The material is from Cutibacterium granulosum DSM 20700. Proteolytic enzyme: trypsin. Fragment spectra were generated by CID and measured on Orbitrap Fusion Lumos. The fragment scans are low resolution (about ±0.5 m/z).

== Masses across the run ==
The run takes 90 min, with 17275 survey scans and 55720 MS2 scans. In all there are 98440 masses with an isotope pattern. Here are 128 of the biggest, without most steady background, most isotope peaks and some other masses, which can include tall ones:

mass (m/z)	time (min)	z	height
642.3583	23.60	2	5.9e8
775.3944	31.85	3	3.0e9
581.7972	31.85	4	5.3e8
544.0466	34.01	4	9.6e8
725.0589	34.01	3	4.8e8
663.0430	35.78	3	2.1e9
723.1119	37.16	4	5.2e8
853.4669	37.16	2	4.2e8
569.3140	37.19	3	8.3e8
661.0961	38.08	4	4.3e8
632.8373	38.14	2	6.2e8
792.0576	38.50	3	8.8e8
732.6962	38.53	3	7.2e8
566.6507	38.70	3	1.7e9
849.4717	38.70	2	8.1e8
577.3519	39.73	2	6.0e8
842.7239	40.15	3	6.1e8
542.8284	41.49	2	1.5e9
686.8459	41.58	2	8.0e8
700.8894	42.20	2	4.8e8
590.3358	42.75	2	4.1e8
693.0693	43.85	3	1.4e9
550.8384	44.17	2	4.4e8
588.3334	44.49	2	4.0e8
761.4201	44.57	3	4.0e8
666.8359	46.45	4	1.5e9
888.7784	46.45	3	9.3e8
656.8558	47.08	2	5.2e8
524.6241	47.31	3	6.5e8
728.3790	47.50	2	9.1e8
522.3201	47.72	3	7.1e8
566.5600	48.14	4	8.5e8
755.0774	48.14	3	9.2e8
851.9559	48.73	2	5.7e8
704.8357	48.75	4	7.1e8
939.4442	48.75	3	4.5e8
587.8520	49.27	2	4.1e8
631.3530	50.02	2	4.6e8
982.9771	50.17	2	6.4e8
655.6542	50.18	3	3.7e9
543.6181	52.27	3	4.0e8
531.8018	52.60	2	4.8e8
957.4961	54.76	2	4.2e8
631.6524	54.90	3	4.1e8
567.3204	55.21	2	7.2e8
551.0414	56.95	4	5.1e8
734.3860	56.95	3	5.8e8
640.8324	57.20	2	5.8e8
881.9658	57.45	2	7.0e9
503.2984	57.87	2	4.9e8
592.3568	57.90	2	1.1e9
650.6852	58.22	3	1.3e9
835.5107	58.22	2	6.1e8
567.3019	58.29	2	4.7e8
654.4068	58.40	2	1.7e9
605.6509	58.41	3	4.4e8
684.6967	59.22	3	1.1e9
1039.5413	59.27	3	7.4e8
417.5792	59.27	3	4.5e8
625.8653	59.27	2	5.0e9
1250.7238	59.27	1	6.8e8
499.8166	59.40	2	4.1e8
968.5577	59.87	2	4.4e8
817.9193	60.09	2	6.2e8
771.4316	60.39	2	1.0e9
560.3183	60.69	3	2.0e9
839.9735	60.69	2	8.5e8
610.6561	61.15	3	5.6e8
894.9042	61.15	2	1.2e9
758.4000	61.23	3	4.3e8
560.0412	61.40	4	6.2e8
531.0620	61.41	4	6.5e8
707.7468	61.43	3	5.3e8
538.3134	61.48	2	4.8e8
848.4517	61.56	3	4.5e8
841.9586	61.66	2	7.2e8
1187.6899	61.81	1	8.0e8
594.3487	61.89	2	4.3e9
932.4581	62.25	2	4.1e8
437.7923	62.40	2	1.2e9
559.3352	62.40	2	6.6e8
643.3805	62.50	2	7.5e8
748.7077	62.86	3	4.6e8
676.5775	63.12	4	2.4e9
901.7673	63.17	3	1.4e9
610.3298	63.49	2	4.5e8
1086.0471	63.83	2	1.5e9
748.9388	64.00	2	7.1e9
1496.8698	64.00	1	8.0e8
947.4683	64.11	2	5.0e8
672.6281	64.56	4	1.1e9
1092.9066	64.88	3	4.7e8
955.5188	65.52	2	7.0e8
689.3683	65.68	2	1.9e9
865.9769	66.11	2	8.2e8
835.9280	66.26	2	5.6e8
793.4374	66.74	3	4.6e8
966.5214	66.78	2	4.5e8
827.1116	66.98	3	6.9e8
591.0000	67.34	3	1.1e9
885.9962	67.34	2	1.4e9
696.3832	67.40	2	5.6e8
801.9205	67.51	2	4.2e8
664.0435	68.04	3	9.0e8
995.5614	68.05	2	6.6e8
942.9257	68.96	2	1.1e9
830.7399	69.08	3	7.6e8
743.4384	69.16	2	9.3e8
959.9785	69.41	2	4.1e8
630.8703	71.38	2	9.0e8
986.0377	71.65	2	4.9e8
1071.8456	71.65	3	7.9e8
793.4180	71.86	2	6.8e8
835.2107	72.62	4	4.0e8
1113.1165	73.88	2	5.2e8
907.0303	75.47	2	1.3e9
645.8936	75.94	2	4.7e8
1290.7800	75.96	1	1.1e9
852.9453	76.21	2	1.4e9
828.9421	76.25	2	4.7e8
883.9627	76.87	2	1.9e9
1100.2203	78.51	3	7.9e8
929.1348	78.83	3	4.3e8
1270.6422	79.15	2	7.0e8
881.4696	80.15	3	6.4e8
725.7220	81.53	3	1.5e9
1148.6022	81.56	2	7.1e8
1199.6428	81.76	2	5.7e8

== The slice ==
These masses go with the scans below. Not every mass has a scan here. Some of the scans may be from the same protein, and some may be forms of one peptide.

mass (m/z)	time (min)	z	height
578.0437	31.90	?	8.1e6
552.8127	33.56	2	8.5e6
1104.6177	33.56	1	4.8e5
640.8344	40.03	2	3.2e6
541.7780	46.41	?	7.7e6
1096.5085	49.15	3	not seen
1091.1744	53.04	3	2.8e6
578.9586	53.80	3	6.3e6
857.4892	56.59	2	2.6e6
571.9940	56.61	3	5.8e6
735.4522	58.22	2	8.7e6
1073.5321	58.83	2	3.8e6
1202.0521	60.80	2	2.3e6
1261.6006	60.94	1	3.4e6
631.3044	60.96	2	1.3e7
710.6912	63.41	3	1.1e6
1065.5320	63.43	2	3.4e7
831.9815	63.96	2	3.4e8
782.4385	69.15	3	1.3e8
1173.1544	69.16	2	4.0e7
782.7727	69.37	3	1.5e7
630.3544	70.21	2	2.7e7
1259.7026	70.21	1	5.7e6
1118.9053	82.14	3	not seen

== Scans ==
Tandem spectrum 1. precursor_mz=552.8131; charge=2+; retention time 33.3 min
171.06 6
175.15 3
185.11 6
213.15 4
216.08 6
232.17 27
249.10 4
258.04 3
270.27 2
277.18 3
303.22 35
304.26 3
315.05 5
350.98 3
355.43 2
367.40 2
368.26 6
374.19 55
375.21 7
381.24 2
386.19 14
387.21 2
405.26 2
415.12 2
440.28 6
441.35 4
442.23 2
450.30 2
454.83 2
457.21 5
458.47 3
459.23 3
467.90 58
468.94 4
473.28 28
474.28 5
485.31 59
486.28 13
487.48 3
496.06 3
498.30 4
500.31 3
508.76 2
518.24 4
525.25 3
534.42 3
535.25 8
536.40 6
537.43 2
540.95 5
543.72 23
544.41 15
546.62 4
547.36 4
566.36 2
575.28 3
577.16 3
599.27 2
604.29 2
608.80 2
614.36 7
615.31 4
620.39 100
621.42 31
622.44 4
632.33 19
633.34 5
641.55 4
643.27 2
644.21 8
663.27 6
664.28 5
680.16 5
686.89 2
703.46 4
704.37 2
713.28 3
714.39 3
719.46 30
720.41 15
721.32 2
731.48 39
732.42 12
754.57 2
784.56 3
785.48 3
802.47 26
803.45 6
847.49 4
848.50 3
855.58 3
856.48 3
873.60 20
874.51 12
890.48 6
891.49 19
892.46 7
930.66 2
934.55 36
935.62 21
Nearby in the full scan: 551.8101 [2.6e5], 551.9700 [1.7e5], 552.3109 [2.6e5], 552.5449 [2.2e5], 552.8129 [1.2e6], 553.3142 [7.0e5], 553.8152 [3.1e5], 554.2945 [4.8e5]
Ions assigned: 171.06 = b2; 175.15 = y1; 232.17 = y2; 303.22 = y3; 368.26 = b4-H2O; 374.19 = y4; 375.21 = y4 13C; 386.19 = b4; 387.21 = b4 13C; 467.90 = y9++; 473.28 = y5; 474.28 = y5 13C; 485.31 = b5; 486.28 = b5 13C; 543.72 = prec-H2O++; 614.36 = b6-H2O; 620.39 = y6; 621.42 = y6 13C; 632.33 = b6; 633.34 = b6 13C; 719.46 = y7; 720.41 = y7 13C; 731.48 = b7; 732.42 = b7 13C; 784.56 = b8-H2O; 785.48 = b8-NH3; 802.47 = b8; 803.45 = b8 13C; 847.49 = y8; 848.50 = y8 13C; 855.58 = b9-H2O; 856.48 = b9-NH3; 873.60 = b9; 874.51 = b9 13C; 934.55 = y9; 935.62 = y9 13C
Suggested sequence: AVSQVFVAAGR
Confidence in the match: very high
Also possible: none

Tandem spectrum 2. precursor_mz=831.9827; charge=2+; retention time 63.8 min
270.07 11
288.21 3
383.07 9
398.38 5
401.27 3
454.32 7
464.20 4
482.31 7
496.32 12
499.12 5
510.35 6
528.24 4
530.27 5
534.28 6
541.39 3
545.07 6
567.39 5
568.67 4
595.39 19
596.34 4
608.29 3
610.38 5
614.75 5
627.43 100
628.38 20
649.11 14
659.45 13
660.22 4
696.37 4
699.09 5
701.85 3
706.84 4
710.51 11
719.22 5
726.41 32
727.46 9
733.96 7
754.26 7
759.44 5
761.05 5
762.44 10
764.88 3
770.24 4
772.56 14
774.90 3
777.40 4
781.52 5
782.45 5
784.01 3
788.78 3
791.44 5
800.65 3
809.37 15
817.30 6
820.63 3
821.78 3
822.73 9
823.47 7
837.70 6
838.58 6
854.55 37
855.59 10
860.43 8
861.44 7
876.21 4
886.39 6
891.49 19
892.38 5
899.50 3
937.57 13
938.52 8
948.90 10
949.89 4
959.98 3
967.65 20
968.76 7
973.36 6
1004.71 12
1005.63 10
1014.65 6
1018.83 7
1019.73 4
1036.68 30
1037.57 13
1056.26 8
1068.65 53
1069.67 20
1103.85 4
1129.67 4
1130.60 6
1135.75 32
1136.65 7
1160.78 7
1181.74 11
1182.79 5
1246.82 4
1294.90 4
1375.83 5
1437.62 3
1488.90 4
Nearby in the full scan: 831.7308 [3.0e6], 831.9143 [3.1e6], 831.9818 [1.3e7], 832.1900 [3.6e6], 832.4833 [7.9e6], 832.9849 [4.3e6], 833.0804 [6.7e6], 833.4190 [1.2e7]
Ions assigned: 288.21 = y2; 398.38 = y3-H2O; 454.32 = a5; 464.20 = b5-H2O; 482.31 = b5; 530.27 = y4; 567.39 = a6; 595.39 = b6; 596.34 = b6 13C; 610.38 = y5-NH3; 627.43 = y5; 628.38 = y5 13C; 696.37 = b7; 726.41 = y6; 727.46 = y6 13C; 733.96 = y13++; 781.52 = a8; 782.45 = y14++; 791.44 = b8-H2O; 809.37 = b8; 854.55 = y7; 855.59 = y7 13C; 937.57 = b9; 938.52 = b9 13C; 967.65 = y8; 968.76 = y8 13C; 1036.68 = b10; 1037.57 = b10 13C; 1068.65 = y9; 1069.67 = y9 13C; 1181.74 = y10; 1182.79 = y10 13C; 1294.90 = y11; 1375.83 = b13; 1488.90 = b14
Suggested sequence: VPGDLITLQVPNQLR
Confidence in the match: very high
Also possible: none

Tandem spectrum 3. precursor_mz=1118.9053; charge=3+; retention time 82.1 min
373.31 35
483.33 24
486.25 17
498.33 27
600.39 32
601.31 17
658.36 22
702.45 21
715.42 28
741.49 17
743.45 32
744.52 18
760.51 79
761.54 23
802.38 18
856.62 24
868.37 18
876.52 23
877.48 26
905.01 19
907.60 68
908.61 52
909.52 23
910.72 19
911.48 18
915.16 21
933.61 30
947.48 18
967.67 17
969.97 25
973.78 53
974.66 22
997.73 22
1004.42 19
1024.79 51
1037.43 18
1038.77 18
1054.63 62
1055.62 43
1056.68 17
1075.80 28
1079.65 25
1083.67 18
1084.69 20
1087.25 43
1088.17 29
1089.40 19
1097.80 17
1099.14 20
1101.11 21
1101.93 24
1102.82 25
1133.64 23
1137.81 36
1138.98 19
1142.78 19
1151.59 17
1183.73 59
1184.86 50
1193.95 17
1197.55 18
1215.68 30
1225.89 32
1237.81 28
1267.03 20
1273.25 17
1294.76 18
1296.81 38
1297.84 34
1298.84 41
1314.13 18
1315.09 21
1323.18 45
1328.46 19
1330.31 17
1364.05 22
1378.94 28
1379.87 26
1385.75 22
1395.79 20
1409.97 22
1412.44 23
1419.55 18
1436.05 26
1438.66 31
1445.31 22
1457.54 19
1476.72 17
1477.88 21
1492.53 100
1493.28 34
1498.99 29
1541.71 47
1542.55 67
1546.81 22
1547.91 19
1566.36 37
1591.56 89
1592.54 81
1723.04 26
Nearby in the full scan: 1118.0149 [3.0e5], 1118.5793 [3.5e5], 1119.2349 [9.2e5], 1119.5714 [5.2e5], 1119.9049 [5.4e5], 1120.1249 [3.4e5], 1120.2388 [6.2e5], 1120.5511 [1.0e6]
Ions assigned: 373.31 = y3; 600.39 = y5; 658.36 = b7; 743.45 = y6-NH3; 744.52 = y6-NH3 13C; 760.51 = y6; 761.54 = y6 13C; 876.52 = b9; 905.01 = y15++; 907.60 = y7; 973.78 = b19++; 997.73 = y17++; 1054.63 = y8; 1055.62 = y8 13C; 1133.64 = b11; 1183.73 = y9; 1184.86 = y9 13C; 1215.68 = b23-H2O++; 1296.81 = y10; 1297.84 = y10 13C; 1409.97 = y11; 1477.88 = y26++; 1541.71 = b28++; 1546.81 = b15; 1547.91 = b15 13C
Suggested sequence: GVLMGEAAFQEDLNATGQLLLEFFC(cam)NLVVR
Confidence in the match: very high
Also possible: none

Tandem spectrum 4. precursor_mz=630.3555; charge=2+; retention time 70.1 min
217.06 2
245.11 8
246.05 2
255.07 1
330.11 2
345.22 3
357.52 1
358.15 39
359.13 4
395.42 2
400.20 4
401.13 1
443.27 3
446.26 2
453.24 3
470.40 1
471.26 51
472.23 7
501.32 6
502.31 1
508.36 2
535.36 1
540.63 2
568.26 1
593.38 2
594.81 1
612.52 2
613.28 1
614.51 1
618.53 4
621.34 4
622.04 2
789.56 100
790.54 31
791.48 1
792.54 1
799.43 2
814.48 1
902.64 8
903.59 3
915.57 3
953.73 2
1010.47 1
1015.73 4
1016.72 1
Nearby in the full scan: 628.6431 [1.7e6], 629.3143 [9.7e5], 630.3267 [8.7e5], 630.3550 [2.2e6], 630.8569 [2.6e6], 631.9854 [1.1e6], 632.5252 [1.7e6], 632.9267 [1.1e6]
Ions assigned: 245.11 = b2; 345.22 = y3; 358.15 = b3; 359.13 = b3 13C; 395.42 = y7++; 443.27 = a4; 453.24 = b4-H2O; 471.26 = b4; 472.23 = b4 13C; 593.38 = y5; 621.34 = prec-H2O++; 789.56 = y7; 790.54 = y7 13C; 814.48 = b7; 902.64 = y8; 903.59 = y8 13C; 915.57 = b8; 1015.73 = y9; 1016.72 = y9 13C
Suggested sequence: DELLPVFTGIR
Confidence in the match: very high
Also possible: none

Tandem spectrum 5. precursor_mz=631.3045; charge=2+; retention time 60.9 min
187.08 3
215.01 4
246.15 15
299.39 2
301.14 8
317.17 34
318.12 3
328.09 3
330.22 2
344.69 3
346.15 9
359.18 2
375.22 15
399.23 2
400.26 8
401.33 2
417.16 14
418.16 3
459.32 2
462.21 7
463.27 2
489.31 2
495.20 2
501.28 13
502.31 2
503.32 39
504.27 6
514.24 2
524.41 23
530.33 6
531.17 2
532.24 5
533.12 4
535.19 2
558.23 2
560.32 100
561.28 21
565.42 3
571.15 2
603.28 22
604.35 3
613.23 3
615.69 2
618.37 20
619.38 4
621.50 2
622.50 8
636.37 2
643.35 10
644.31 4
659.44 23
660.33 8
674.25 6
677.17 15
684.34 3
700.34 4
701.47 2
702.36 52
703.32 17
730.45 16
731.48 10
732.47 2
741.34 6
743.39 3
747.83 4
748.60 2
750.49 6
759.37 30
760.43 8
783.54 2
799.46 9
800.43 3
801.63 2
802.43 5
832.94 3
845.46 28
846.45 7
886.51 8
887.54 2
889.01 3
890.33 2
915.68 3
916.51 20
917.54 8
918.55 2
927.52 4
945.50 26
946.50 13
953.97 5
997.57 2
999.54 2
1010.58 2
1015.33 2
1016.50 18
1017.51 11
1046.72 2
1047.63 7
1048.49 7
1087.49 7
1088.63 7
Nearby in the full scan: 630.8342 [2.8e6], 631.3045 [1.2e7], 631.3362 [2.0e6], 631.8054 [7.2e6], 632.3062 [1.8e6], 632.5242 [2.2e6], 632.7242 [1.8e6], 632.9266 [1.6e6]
Ions assigned: 187.08 = a2; 246.15 = y2; 317.17 = y3; 328.09 = b3-H2O; 346.15 = b3; 399.23 = b4-H2O; 417.16 = b4; 418.16 = b4 13C; 503.32 = y4; 524.41 = y10++; 532.24 = b5; 560.32 = y5; 561.28 = y5 13C; 603.28 = b6; 604.35 = b6 13C; 622.50 = prec-H2O++; 659.44 = y6; 660.33 = y6 13C; 684.34 = b7-H2O; 702.36 = b7; 703.32 = b7 13C; 730.45 = y7; 731.48 = y7 13C; 741.34 = b8-H2O; 759.37 = b8; 760.43 = b8 13C; 845.46 = y8; 846.45 = y8 13C; 916.51 = y9; 927.52 = b9-H2O; 945.50 = b9; 946.50 = b9 13C; 1016.50 = b10; 1017.51 = b10 13C; 1047.63 = y10; 1087.49 = b11
Suggested sequence: DVMADAVGWAAR
Confidence in the match: very high
Also possible: none

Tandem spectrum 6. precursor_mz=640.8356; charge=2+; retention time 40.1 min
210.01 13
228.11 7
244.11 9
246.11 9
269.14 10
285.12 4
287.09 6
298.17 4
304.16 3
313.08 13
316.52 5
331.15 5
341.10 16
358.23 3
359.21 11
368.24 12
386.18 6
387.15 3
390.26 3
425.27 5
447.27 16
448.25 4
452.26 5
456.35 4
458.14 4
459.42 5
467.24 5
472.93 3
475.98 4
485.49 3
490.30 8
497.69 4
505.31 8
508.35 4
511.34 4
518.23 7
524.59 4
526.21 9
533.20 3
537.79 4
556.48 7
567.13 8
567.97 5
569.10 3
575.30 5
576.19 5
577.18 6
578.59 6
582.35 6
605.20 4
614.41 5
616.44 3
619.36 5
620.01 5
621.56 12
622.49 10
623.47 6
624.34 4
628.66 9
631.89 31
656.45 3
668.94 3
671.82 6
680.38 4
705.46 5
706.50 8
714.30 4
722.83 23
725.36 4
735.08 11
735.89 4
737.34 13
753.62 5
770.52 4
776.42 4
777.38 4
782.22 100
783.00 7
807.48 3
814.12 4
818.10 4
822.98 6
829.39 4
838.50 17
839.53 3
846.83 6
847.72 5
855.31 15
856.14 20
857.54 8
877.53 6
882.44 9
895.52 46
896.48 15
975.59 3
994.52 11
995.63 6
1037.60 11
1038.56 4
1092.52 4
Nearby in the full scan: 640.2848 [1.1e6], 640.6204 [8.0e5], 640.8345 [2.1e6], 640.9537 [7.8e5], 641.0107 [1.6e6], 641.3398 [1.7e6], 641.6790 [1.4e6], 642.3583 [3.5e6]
Ions assigned: nothing assigned
Suggested sequence: unassigned

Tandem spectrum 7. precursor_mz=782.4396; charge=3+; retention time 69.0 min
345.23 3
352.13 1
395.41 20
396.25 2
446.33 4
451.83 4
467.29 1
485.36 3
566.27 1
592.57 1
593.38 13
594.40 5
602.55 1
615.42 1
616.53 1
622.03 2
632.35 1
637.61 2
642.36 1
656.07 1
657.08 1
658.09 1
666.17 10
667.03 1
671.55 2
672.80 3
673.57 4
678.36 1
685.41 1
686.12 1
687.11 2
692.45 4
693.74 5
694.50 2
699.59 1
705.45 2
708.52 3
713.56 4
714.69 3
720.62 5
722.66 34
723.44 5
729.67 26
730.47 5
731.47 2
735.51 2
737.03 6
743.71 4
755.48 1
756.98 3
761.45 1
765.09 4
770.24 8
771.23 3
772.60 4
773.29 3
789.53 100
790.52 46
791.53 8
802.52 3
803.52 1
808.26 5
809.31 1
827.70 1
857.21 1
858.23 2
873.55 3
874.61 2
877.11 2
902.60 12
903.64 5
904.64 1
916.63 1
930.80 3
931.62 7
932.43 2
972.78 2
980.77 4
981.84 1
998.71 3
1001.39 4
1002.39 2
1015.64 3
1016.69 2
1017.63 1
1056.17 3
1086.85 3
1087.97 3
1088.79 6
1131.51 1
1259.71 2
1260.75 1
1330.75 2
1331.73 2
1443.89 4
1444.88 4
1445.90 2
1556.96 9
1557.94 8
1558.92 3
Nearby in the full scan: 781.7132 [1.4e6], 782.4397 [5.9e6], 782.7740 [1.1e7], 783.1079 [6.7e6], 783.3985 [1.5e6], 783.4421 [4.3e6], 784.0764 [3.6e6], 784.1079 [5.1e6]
Relative to scan 4, the neutral mass is about 1085.60 Da heavier. Recurring here: that scan's y3, y5, y7, y7++, y8 and y9. Shifted by that mass: scan 4's b2 to 1330.75 (b13 here), b3 to 1443.89 (b14 here), b4 to 1556.96 (b15 here).
Ions assigned: 345.23 = y3; 395.41 = y7++; 446.33 = y4; 451.83 = y8++; 485.36 = b5; 593.38 = y5; 594.40 = y5 13C; 666.17 = b13++; 692.45 = y6; 708.52 = y12++; 722.66 = b14++; 737.03 = y13++; 770.24 = b15-H2O++; 789.53 = y7; 790.52 = y7 13C; 802.52 = b8; 803.52 = b8 13C; 873.55 = b9; 902.60 = y8; 903.64 = y8 13C; 980.77 = y18++; 998.71 = y9-NH3; 1015.64 = y9; 1016.69 = y9 13C; 1330.75 = b13; 1443.89 = b14; 1444.88 = b14 13C; 1556.96 = b15; 1557.94 = b15 13C
Suggested sequence: AVSQVFVAAGRDELLPVFTGIR
Confidence in the match: very high
Also possible: none

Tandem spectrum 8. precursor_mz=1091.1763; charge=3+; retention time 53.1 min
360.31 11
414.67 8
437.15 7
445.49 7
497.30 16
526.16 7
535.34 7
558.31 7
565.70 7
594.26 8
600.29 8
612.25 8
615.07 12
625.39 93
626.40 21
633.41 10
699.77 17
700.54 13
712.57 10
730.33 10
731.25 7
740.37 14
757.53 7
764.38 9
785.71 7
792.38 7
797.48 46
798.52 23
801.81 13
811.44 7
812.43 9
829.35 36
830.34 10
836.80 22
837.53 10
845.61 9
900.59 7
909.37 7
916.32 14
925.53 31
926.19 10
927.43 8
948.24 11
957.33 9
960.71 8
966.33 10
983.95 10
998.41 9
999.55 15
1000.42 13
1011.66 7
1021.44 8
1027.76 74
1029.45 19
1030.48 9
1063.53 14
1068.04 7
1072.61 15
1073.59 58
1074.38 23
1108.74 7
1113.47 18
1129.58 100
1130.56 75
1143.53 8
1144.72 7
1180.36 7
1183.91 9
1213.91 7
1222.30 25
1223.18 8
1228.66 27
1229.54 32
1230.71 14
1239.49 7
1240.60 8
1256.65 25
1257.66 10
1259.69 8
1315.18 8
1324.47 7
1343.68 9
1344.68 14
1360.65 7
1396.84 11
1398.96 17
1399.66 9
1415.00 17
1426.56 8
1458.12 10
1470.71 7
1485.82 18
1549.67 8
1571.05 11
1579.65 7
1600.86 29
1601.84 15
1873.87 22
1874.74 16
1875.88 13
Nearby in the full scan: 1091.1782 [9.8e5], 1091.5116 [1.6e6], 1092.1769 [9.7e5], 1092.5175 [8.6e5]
Ions assigned: 360.31 = y3; 497.30 = y4; 558.31 = y17+++; 615.07 = y12++; 625.39 = y6; 626.40 = y6 13C; 730.33 = b7; 740.37 = y7; 757.53 = y15++; 797.48 = y8; 798.52 = y8 13C; 811.44 = b8-H2O; 829.35 = b8; 830.34 = b8 13C; 836.80 = y17++; 916.32 = b9; 925.53 = y9; 966.33 = b20++; 999.55 = y21-H2O++; 1011.66 = b10-H2O; 1029.45 = b10; 1030.48 = b10 13C; 1072.61 = y10; 1129.58 = y11; 1130.56 = y11 13C; 1143.53 = b11; 1144.72 = b11 13C; 1222.30 = y25++; 1228.66 = y12; 1229.54 = b25-H2O++ or b25-NH3++; 1256.65 = b12; 1257.66 = b12 13C; 1315.18 = b27-H2O++; 1324.47 = b27++; 1343.68 = b13; 1426.56 = y29++; 1485.82 = b15; 1600.86 = b16; 1601.84 = b16 13C; 1873.87 = b19; 1874.74 = b19 13C
Suggested sequence: SMTTGDHVSINLSAADTGDGLVGFQGDGAHGQR
Confidence in the match: very high
Also possible: none

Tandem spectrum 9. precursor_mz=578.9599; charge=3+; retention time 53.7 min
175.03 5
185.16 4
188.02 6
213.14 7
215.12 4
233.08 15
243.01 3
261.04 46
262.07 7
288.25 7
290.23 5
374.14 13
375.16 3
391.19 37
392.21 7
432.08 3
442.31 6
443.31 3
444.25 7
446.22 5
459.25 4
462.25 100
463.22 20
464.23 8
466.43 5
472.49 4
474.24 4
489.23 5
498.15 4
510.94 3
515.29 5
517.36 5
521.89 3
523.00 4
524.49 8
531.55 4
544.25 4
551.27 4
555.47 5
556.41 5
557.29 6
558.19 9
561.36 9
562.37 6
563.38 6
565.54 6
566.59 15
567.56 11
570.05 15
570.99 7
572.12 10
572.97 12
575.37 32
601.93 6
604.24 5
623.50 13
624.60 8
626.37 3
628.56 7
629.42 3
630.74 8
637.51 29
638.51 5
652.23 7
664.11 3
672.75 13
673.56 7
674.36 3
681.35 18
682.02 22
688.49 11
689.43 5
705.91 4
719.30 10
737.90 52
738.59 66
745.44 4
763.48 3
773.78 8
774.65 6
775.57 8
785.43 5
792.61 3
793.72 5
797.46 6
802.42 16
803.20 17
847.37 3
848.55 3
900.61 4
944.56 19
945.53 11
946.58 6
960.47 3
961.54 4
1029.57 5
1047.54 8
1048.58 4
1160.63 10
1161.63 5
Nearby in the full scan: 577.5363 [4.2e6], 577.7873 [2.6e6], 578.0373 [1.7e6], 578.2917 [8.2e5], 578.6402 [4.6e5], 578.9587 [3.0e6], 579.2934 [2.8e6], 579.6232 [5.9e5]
Ions assigned: 233.08 = a2; 261.04 = b2; 290.23 = y2; 374.14 = b3 or y3-NH3; 391.19 = y3; 392.21 = y3 13C; 444.25 = y4-H2O; 462.25 = y4; 463.22 = y4 13C; 489.23 = b4; 524.49 = b9++; 566.59 = y10++; 572.97 = prec-H2O+++; 575.37 = y5; 604.24 = b5; 637.51 = b11++; 681.35 = y12++; 688.49 = y6; 689.43 = y6 13C; 719.30 = b6; 737.90 = y13++; 775.57 = y7; 802.42 = y14++; 847.37 = b7; 960.47 = b8; 1047.54 = b9; 1048.58 = b9 13C; 1160.63 = b10; 1161.63 = b10 13C
Suggested sequence: MEIDDDKLSLLATDR
Confidence in the match: very high
Also possible: none

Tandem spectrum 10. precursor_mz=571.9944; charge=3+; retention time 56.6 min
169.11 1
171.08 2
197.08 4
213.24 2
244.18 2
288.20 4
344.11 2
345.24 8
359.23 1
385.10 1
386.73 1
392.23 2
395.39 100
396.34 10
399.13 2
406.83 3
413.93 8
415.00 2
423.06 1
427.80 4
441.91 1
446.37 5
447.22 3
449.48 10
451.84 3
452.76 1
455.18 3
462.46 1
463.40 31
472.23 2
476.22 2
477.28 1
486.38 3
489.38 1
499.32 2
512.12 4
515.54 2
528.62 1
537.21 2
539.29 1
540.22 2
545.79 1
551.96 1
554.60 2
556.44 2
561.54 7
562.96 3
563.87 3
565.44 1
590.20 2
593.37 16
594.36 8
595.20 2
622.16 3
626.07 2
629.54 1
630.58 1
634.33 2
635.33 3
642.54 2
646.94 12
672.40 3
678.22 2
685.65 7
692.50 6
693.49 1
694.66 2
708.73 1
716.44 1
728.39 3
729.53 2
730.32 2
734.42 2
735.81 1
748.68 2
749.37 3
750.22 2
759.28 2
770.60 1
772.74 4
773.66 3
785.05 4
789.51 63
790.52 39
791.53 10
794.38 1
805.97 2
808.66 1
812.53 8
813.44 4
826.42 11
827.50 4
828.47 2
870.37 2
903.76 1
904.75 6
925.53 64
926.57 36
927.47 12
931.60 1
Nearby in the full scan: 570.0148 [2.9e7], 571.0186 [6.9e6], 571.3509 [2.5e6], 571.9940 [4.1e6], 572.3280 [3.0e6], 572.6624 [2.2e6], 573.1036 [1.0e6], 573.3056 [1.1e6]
Compared with scan 4, the neutral mass is about 454.26 Da heavier. Shared peaks include scan 4's y3, y5, y7 and y7++. Moved by the same mass: scan 4's b3 to 812.53 (b8 here), b4 to 925.53 (b9 here).
Ions assigned: 288.20 = y2; 345.24 = y3; 395.39 = y7++; 406.83 = b8++; 446.37 = y4; 451.84 = y8++; 463.40 = b9++; 561.54 = b11++; 593.37 = y5; 594.36 = y5 13C; 685.65 = b13++; 692.50 = y6; 693.49 = y6 13C; 789.51 = y7; 790.52 = y7 13C; 812.53 = b8; 813.44 = b8 13C; 925.53 = b9; 926.57 = b9 13C
Suggested sequence: VAAGRDELLPVFTGIR
Confidence in the match: very high
Also possible: none

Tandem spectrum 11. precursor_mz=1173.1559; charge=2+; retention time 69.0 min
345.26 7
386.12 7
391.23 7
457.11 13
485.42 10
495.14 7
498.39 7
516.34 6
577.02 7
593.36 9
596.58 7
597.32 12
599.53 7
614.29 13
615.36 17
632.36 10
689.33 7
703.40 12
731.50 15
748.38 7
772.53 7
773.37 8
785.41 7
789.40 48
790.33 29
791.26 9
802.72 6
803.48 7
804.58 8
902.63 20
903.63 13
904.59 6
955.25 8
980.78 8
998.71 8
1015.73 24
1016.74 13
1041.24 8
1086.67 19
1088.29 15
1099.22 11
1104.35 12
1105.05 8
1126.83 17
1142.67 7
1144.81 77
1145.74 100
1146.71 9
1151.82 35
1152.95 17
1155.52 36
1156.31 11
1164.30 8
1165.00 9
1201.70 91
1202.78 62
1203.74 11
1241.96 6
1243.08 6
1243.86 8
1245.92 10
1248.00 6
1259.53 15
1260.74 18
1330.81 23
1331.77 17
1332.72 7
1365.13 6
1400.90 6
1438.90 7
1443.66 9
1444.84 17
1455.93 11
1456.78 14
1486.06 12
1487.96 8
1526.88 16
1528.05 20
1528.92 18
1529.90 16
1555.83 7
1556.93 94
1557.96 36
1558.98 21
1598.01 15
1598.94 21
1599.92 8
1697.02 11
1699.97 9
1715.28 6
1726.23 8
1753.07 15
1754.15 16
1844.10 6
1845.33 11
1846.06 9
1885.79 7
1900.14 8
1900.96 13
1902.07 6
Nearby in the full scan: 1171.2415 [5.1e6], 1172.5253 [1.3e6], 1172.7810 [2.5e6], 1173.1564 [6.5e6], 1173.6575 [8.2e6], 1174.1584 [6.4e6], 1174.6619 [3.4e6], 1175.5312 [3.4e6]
The same neutral mass as scan 7, in a different charge state and at about the same time. The peaks in common include that scan's b13, b15, y3, y5, y7, y8, y9 and y18++.
Ions assigned: 345.26 = y3; 485.42 = b5; 593.36 = y5; 615.36 = b6-NH3; 632.36 = b6; 703.40 = a7; 731.50 = b7; 785.41 = b8-NH3; 789.40 = y7; 790.33 = y7 13C; 802.72 = b8; 902.63 = y8; 903.63 = y8 13C; 980.78 = y18++; 998.71 = y9-NH3; 1015.73 = y9; 1016.74 = y9 13C; 1086.67 = b11; 1088.29 = y20++; 1126.83 = y10-H2O; 1144.81 = y10; 1164.30 = prec-H2O++; 1201.70 = b12; 1202.78 = b12 13C; 1330.81 = b13; 1331.77 = b13 13C; 1455.93 = y13-NH3; 1526.88 = y14-NH3; 1556.93 = b15; 1557.96 = b15 13C; 1598.01 = y15-NH3; 1697.02 = y16-NH3; 1753.07 = b17; 1754.15 = b17 13C; 1844.10 = y17-NH3; 1900.14 = b18
Suggested sequence: AVSQVFVAAGRDELLPVFTGIR
Confidence in the match: very high
Also possible: none

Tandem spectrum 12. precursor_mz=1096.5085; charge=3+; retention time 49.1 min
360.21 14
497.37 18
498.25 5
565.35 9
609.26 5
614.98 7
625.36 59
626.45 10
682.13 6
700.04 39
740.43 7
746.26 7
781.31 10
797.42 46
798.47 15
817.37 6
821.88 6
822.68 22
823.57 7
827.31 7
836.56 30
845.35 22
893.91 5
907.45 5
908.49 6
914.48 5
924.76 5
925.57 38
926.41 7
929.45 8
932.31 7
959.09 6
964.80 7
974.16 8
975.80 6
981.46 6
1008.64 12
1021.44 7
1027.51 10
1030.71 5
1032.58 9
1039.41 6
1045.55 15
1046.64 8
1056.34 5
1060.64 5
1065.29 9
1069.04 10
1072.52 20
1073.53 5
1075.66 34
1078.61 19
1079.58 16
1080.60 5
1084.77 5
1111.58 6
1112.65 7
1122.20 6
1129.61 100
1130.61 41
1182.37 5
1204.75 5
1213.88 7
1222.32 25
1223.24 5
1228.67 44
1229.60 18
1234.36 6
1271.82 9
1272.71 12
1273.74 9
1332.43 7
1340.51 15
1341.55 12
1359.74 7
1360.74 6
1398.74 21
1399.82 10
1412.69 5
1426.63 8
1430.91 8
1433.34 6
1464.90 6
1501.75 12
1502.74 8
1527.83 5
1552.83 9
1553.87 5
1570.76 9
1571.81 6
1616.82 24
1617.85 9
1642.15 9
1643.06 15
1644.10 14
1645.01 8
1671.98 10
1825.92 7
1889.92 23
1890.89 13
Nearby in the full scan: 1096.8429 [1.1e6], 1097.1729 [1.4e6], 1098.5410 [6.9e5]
Against scan 8, the neutral mass is about 16.00 Da heavier. Shared peaks include that scan's y8, y9, y10, y11, y12, y12++, y17++ and y25++. Shifted by that mass: that scan's b7 to 746.26, b8 to 845.35, b10 to 1045.55, b12 to 1272.71, b13 to 1359.74.
Ions assigned: 360.21 = y3; 497.37 = y4; 498.25 = y4 13C; 565.35 = y11++; 609.26 = b6; 614.98 = y12++; 625.36 = y6; 626.45 = y6 13C; 700.04 = y14++; 740.43 = y7; 746.26 = b7; 797.42 = y8; 798.47 = y8 13C; 836.56 = y17++; 845.35 = b8; 907.45 = y9-H2O; 908.49 = y9-NH3; 914.48 = b9-H2O; 925.57 = y9; 926.41 = y9 13C; 929.45 = y19++; 974.16 = b20++; 1008.64 = y21++; 1027.51 = b10-H2O; 1030.71 = b21++; 1045.55 = b10; 1046.64 = b10 13C; 1065.29 = y22++; 1072.52 = y10; 1073.53 = y10 13C; 1111.58 = y11-H2O; 1112.65 = y11-NH3; 1122.20 = y23++; 1129.61 = y11; 1130.61 = y11 13C; 1182.37 = b24++; 1222.32 = y25++; 1228.67 = y12; 1229.60 = y12 13C; 1271.82 = y26++; 1272.71 = b12; 1273.74 = b12 13C; 1340.51 = y27++; 1359.74 = b13; 1398.74 = y14; 1399.82 = y14 13C; 1412.69 = b14-H2O; 1464.90 = b30++; 1501.75 = b15; 1502.74 = b15 13C; 1552.83 = y16-H2O; 1553.87 = y16-H2O 13C; 1570.76 = y16; 1571.81 = y16 13C; 1616.82 = b16; 1617.85 = b16 13C; 1671.98 = y17; 1889.92 = b19; 1890.89 = b19 13C
Suggested sequence: SM(ox)TTGDHVSINLSAADTGDGLVGFQGDGAHGQR
Confidence in the match: very high
Also possible: none

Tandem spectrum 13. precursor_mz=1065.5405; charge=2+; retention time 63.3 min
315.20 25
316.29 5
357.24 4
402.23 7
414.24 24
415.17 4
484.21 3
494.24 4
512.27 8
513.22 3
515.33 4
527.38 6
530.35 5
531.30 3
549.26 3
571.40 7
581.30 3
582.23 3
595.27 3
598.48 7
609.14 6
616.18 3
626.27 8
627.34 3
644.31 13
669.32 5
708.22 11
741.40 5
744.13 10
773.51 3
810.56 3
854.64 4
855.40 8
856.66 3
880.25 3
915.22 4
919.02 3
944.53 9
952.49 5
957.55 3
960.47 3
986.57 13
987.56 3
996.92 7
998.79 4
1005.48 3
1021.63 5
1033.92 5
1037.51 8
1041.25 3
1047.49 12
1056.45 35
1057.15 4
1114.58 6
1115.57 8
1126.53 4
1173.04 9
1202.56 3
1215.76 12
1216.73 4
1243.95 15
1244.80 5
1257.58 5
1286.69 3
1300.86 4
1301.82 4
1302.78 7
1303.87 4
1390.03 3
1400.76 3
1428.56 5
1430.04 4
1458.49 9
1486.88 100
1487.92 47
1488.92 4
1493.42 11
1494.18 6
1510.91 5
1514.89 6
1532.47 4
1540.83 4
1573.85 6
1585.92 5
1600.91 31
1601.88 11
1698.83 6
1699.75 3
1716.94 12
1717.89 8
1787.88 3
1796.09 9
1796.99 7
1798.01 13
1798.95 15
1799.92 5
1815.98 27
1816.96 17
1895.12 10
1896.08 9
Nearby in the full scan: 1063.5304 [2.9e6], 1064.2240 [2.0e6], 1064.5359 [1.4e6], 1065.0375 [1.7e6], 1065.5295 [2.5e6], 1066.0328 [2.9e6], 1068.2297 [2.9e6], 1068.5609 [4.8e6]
Ions assigned: 315.20 = y3; 414.24 = y4; 415.17 = y4 13C; 512.27 = b4-H2O; 513.22 = b4-H2O 13C; 527.38 = y5; 530.35 = b4; 598.48 = y6; 626.27 = b5-H2O; 644.31 = b5; 741.40 = b6; 744.13 = y15++; 810.56 = b7-H2O; 944.53 = y18++; 986.57 = y10; 987.56 = y10 13C; 1056.45 = prec-H2O++; 1126.53 = b10-H2O; 1215.76 = y12; 1216.73 = y12 13C; 1257.58 = b11-H2O; 1302.78 = y13; 1303.87 = y13 13C; 1486.88 = y15; 1487.92 = y15 13C; 1514.89 = b14-H2O; 1585.92 = b15-H2O; 1600.91 = y16; 1601.88 = y16 13C; 1698.83 = b16-H2O; 1699.75 = b16-H2O 13C; 1716.94 = b16; 1717.89 = b16 13C; 1798.01 = b17-H2O; 1815.98 = b17; 1816.96 = b17 13C; 1895.12 = b18-H2O; 1896.08 = b18-H2O 13C
Suggested sequence: EITWNPSSTQMDAAALVPAK
Confidence in the match: high
Also possible: none

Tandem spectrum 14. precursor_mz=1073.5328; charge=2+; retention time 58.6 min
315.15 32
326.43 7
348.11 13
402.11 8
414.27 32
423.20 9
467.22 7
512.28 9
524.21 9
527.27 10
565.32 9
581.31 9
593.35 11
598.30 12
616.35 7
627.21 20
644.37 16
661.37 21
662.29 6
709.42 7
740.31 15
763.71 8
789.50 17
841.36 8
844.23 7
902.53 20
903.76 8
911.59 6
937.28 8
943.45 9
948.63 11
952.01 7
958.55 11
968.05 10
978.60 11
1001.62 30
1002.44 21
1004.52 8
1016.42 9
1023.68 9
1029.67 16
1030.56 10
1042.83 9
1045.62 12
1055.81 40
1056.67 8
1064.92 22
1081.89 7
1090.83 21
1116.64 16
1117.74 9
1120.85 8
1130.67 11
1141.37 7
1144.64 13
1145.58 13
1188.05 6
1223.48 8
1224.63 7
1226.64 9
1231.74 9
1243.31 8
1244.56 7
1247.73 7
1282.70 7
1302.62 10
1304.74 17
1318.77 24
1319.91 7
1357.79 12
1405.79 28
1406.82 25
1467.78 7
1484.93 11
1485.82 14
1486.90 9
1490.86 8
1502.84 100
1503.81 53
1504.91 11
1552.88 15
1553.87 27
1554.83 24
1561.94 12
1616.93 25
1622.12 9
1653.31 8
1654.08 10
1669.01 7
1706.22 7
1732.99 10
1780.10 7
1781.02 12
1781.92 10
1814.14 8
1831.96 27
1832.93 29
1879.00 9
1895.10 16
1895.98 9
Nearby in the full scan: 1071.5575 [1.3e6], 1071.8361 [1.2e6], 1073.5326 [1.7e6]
Compared with scan 13, this peptide measures about 15.98 Da heavier. The peaks in common include scan 13's b5, y3 and y4. Shifted by that mass: scan 13's b16 to 1732.99, b17 to 1831.96, y12 to 1231.74, y13 to 1318.77, y15 to 1502.84.
Ions assigned: 315.15 = y3; 414.27 = y4; 512.28 = b4-H2O; 644.37 = b5; 1016.42 = b9; 1116.64 = a10; 1130.67 = y11; 1144.64 = b10; 1231.74 = y12; 1318.77 = y13; 1319.91 = y13 13C; 1405.79 = y14; 1406.82 = y14 13C; 1485.82 = y15-NH3; 1486.90 = y15-NH3 13C; 1502.84 = y15; 1503.81 = y15 13C; 1616.93 = y16; 1732.99 = b16; 1831.96 = b17; 1832.93 = b17 13C
Suggested sequence: EITWNPSSTQM(ox)DAAALVPAK
Confidence in the match: very high
Also possible: none

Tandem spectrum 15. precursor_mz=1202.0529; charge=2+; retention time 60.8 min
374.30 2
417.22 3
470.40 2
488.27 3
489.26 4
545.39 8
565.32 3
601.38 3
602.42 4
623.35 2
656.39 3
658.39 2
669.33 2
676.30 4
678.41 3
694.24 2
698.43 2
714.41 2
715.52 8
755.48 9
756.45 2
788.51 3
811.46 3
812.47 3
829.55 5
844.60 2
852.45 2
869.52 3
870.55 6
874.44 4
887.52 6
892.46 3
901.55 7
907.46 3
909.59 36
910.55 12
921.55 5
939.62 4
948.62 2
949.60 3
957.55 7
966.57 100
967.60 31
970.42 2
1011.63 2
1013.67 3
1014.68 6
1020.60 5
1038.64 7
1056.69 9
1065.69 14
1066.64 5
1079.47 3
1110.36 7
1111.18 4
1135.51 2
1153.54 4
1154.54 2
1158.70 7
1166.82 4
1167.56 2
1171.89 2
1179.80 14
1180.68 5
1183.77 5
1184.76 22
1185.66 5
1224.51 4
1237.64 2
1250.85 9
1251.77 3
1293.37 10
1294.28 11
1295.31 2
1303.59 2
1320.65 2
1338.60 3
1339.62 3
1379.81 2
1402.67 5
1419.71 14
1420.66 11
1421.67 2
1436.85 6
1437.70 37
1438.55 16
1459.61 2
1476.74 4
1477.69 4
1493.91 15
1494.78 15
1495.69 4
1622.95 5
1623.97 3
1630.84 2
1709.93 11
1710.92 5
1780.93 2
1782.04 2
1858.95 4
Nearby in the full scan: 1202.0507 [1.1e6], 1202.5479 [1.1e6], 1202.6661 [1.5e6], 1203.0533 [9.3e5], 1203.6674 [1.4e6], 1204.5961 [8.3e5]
Ions assigned: 470.40 = y4-H2O; 488.27 = y4; 545.39 = y5; 623.35 = b6; 658.39 = y6; 676.30 = b7-H2O; 755.48 = y7; 756.45 = y7 13C; 892.46 = b9-H2O; 909.59 = y9; 948.62 = y10-H2O; 966.57 = y10; 967.60 = y10 13C; 1013.67 = y22++; 1065.69 = y11; 1066.64 = y11 13C; 1135.51 = b12-H2O; 1153.54 = b12; 1154.54 = b12 13C; 1179.80 = y12; 1180.68 = y12 13C; 1224.51 = b13; 1250.85 = y13; 1251.77 = y13 13C; 1320.65 = b14-H2O; 1338.60 = b14; 1339.62 = b14 13C; 1379.81 = y14; 1419.71 = b15-H2O; 1436.85 = y15; 1437.70 = b15; 1438.55 = b15 13C; 1476.74 = b16-H2O; 1477.69 = b16-NH3; 1493.91 = y16; 1494.78 = b16; 1495.69 = b16 13C; 1622.95 = y17; 1623.97 = y17 13C; 1630.84 = b18-H2O; 1709.93 = y18; 1710.92 = y18 13C; 1780.93 = y19; 1782.04 = y19 13C; 1858.95 = b20
Suggested sequence: DMMSGTASEGGEANVGPGPLGAELR
Confidence in the match: very high
Also possible: none

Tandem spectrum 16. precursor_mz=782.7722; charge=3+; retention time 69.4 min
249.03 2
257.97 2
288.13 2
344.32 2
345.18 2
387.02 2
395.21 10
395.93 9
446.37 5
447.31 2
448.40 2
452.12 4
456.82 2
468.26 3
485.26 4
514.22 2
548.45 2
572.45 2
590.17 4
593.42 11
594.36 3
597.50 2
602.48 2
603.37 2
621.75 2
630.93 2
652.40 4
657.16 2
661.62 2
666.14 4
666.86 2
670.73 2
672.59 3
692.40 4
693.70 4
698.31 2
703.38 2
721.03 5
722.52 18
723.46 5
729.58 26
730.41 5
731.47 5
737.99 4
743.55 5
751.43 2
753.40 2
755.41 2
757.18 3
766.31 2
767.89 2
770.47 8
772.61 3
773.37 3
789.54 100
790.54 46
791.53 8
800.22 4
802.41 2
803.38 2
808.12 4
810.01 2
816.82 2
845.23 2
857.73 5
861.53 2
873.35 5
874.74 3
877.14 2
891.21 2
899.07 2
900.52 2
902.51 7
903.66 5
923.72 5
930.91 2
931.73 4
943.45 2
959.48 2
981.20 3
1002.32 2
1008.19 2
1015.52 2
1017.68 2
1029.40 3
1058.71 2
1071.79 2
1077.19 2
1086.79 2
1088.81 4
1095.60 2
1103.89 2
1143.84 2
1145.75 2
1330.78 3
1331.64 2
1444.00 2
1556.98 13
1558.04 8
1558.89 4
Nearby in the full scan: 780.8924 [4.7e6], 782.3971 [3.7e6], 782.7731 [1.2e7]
Ions assigned: 395.21 = y7++; 446.37 = y4; 468.26 = b5-NH3; 485.26 = b5; 593.42 = y5; 594.36 = y5 13C; 666.14 = b13++; 692.40 = y6; 722.52 = b14++; 731.47 = b7; 789.54 = y7; 790.54 = y7 13C; 808.12 = y15++; 857.73 = y16++; 1330.78 = b13; 1331.64 = b13 13C; 1556.98 = b15; 1558.04 = b15 13C
Suggested sequence: AVSQVFVAAGRDELLPVFTGIR isolated at M+1
Confidence in the match: very high
Also possible: none

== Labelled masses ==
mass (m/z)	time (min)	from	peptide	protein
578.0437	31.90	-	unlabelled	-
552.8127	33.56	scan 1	AVSQVFVAAGR	Beta sliding clamp (A0A9X5R0Y5)
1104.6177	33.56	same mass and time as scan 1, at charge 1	AVSQVFVAAGR	Beta sliding clamp (A0A9X5R0Y5)
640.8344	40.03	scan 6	unlabelled	-
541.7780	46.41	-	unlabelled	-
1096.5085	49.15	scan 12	SM(ox)TTGDHVSINLSAADTGDGLVGFQGDGAHGQR	Beta sliding clamp (A0A9X5R0Y5)
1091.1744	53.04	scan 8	SMTTGDHVSINLSAADTGDGLVGFQGDGAHGQR	Beta sliding clamp (A0A9X5R0Y5)
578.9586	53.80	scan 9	MEIDDDKLSLLATDR	Beta sliding clamp (A0A9X5R0Y5)
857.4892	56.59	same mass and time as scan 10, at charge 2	VAAGRDELLPVFTGIR	Beta sliding clamp (A0A9X5R0Y5)
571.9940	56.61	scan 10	VAAGRDELLPVFTGIR	Beta sliding clamp (A0A9X5R0Y5)
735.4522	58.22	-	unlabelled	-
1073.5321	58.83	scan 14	EITWNPSSTQM(ox)DAAALVPAK	Beta sliding clamp (A0A9X5R0Y5)
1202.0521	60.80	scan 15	DMMSGTASEGGEANVGPGPLGAELR	DUF3710 domain-containing protein (U1FGA7)
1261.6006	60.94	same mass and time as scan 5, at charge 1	DVMADAVGWAAR	Beta sliding clamp (A0A9X5R0Y5)
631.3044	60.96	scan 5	DVMADAVGWAAR	Beta sliding clamp (A0A9X5R0Y5)
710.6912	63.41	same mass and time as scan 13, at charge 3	EITWNPSSTQMDAAALVPAK	Beta sliding clamp (A0A9X5R0Y5)
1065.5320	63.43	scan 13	EITWNPSSTQMDAAALVPAK	Beta sliding clamp (A0A9X5R0Y5)
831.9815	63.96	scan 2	VPGDLITLQVPNQLR	DUF3710 domain-containing protein (U1FGA7)
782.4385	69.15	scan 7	AVSQVFVAAGRDELLPVFTGIR	Beta sliding clamp (A0A9X5R0Y5)
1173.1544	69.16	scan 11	AVSQVFVAAGRDELLPVFTGIR	Beta sliding clamp (A0A9X5R0Y5)
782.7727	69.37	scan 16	AVSQVFVAAGRDELLPVFTGIR isolated at M+1	Beta sliding clamp (A0A9X5R0Y5)
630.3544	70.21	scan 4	DELLPVFTGIR	Beta sliding clamp (A0A9X5R0Y5)
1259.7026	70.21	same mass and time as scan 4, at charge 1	DELLPVFTGIR	Beta sliding clamp (A0A9X5R0Y5)
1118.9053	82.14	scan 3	GVLMGEAAFQEDLNATGQLLLEFFC(cam)NLVVR	DUF3710 domain-containing protein (U1FGA7)

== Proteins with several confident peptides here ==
- Scans 1, 4, 5, 7, 8, 9, 10, 11, 12, 13, 14 and 16: 8 peptides of Beta sliding clamp (L860_06145, A0A9X5R0Y5). These scans cover residues 8-19, 135-171, 178-197 and 205-237 of its 386 residues.
- Scans 2, 3 and 15: 3 peptides of DUF3710 domain-containing protein (H641_01166, U1FGA7). These scans cover residues 146-170, 201-230 and 237-251 of its 259 residues.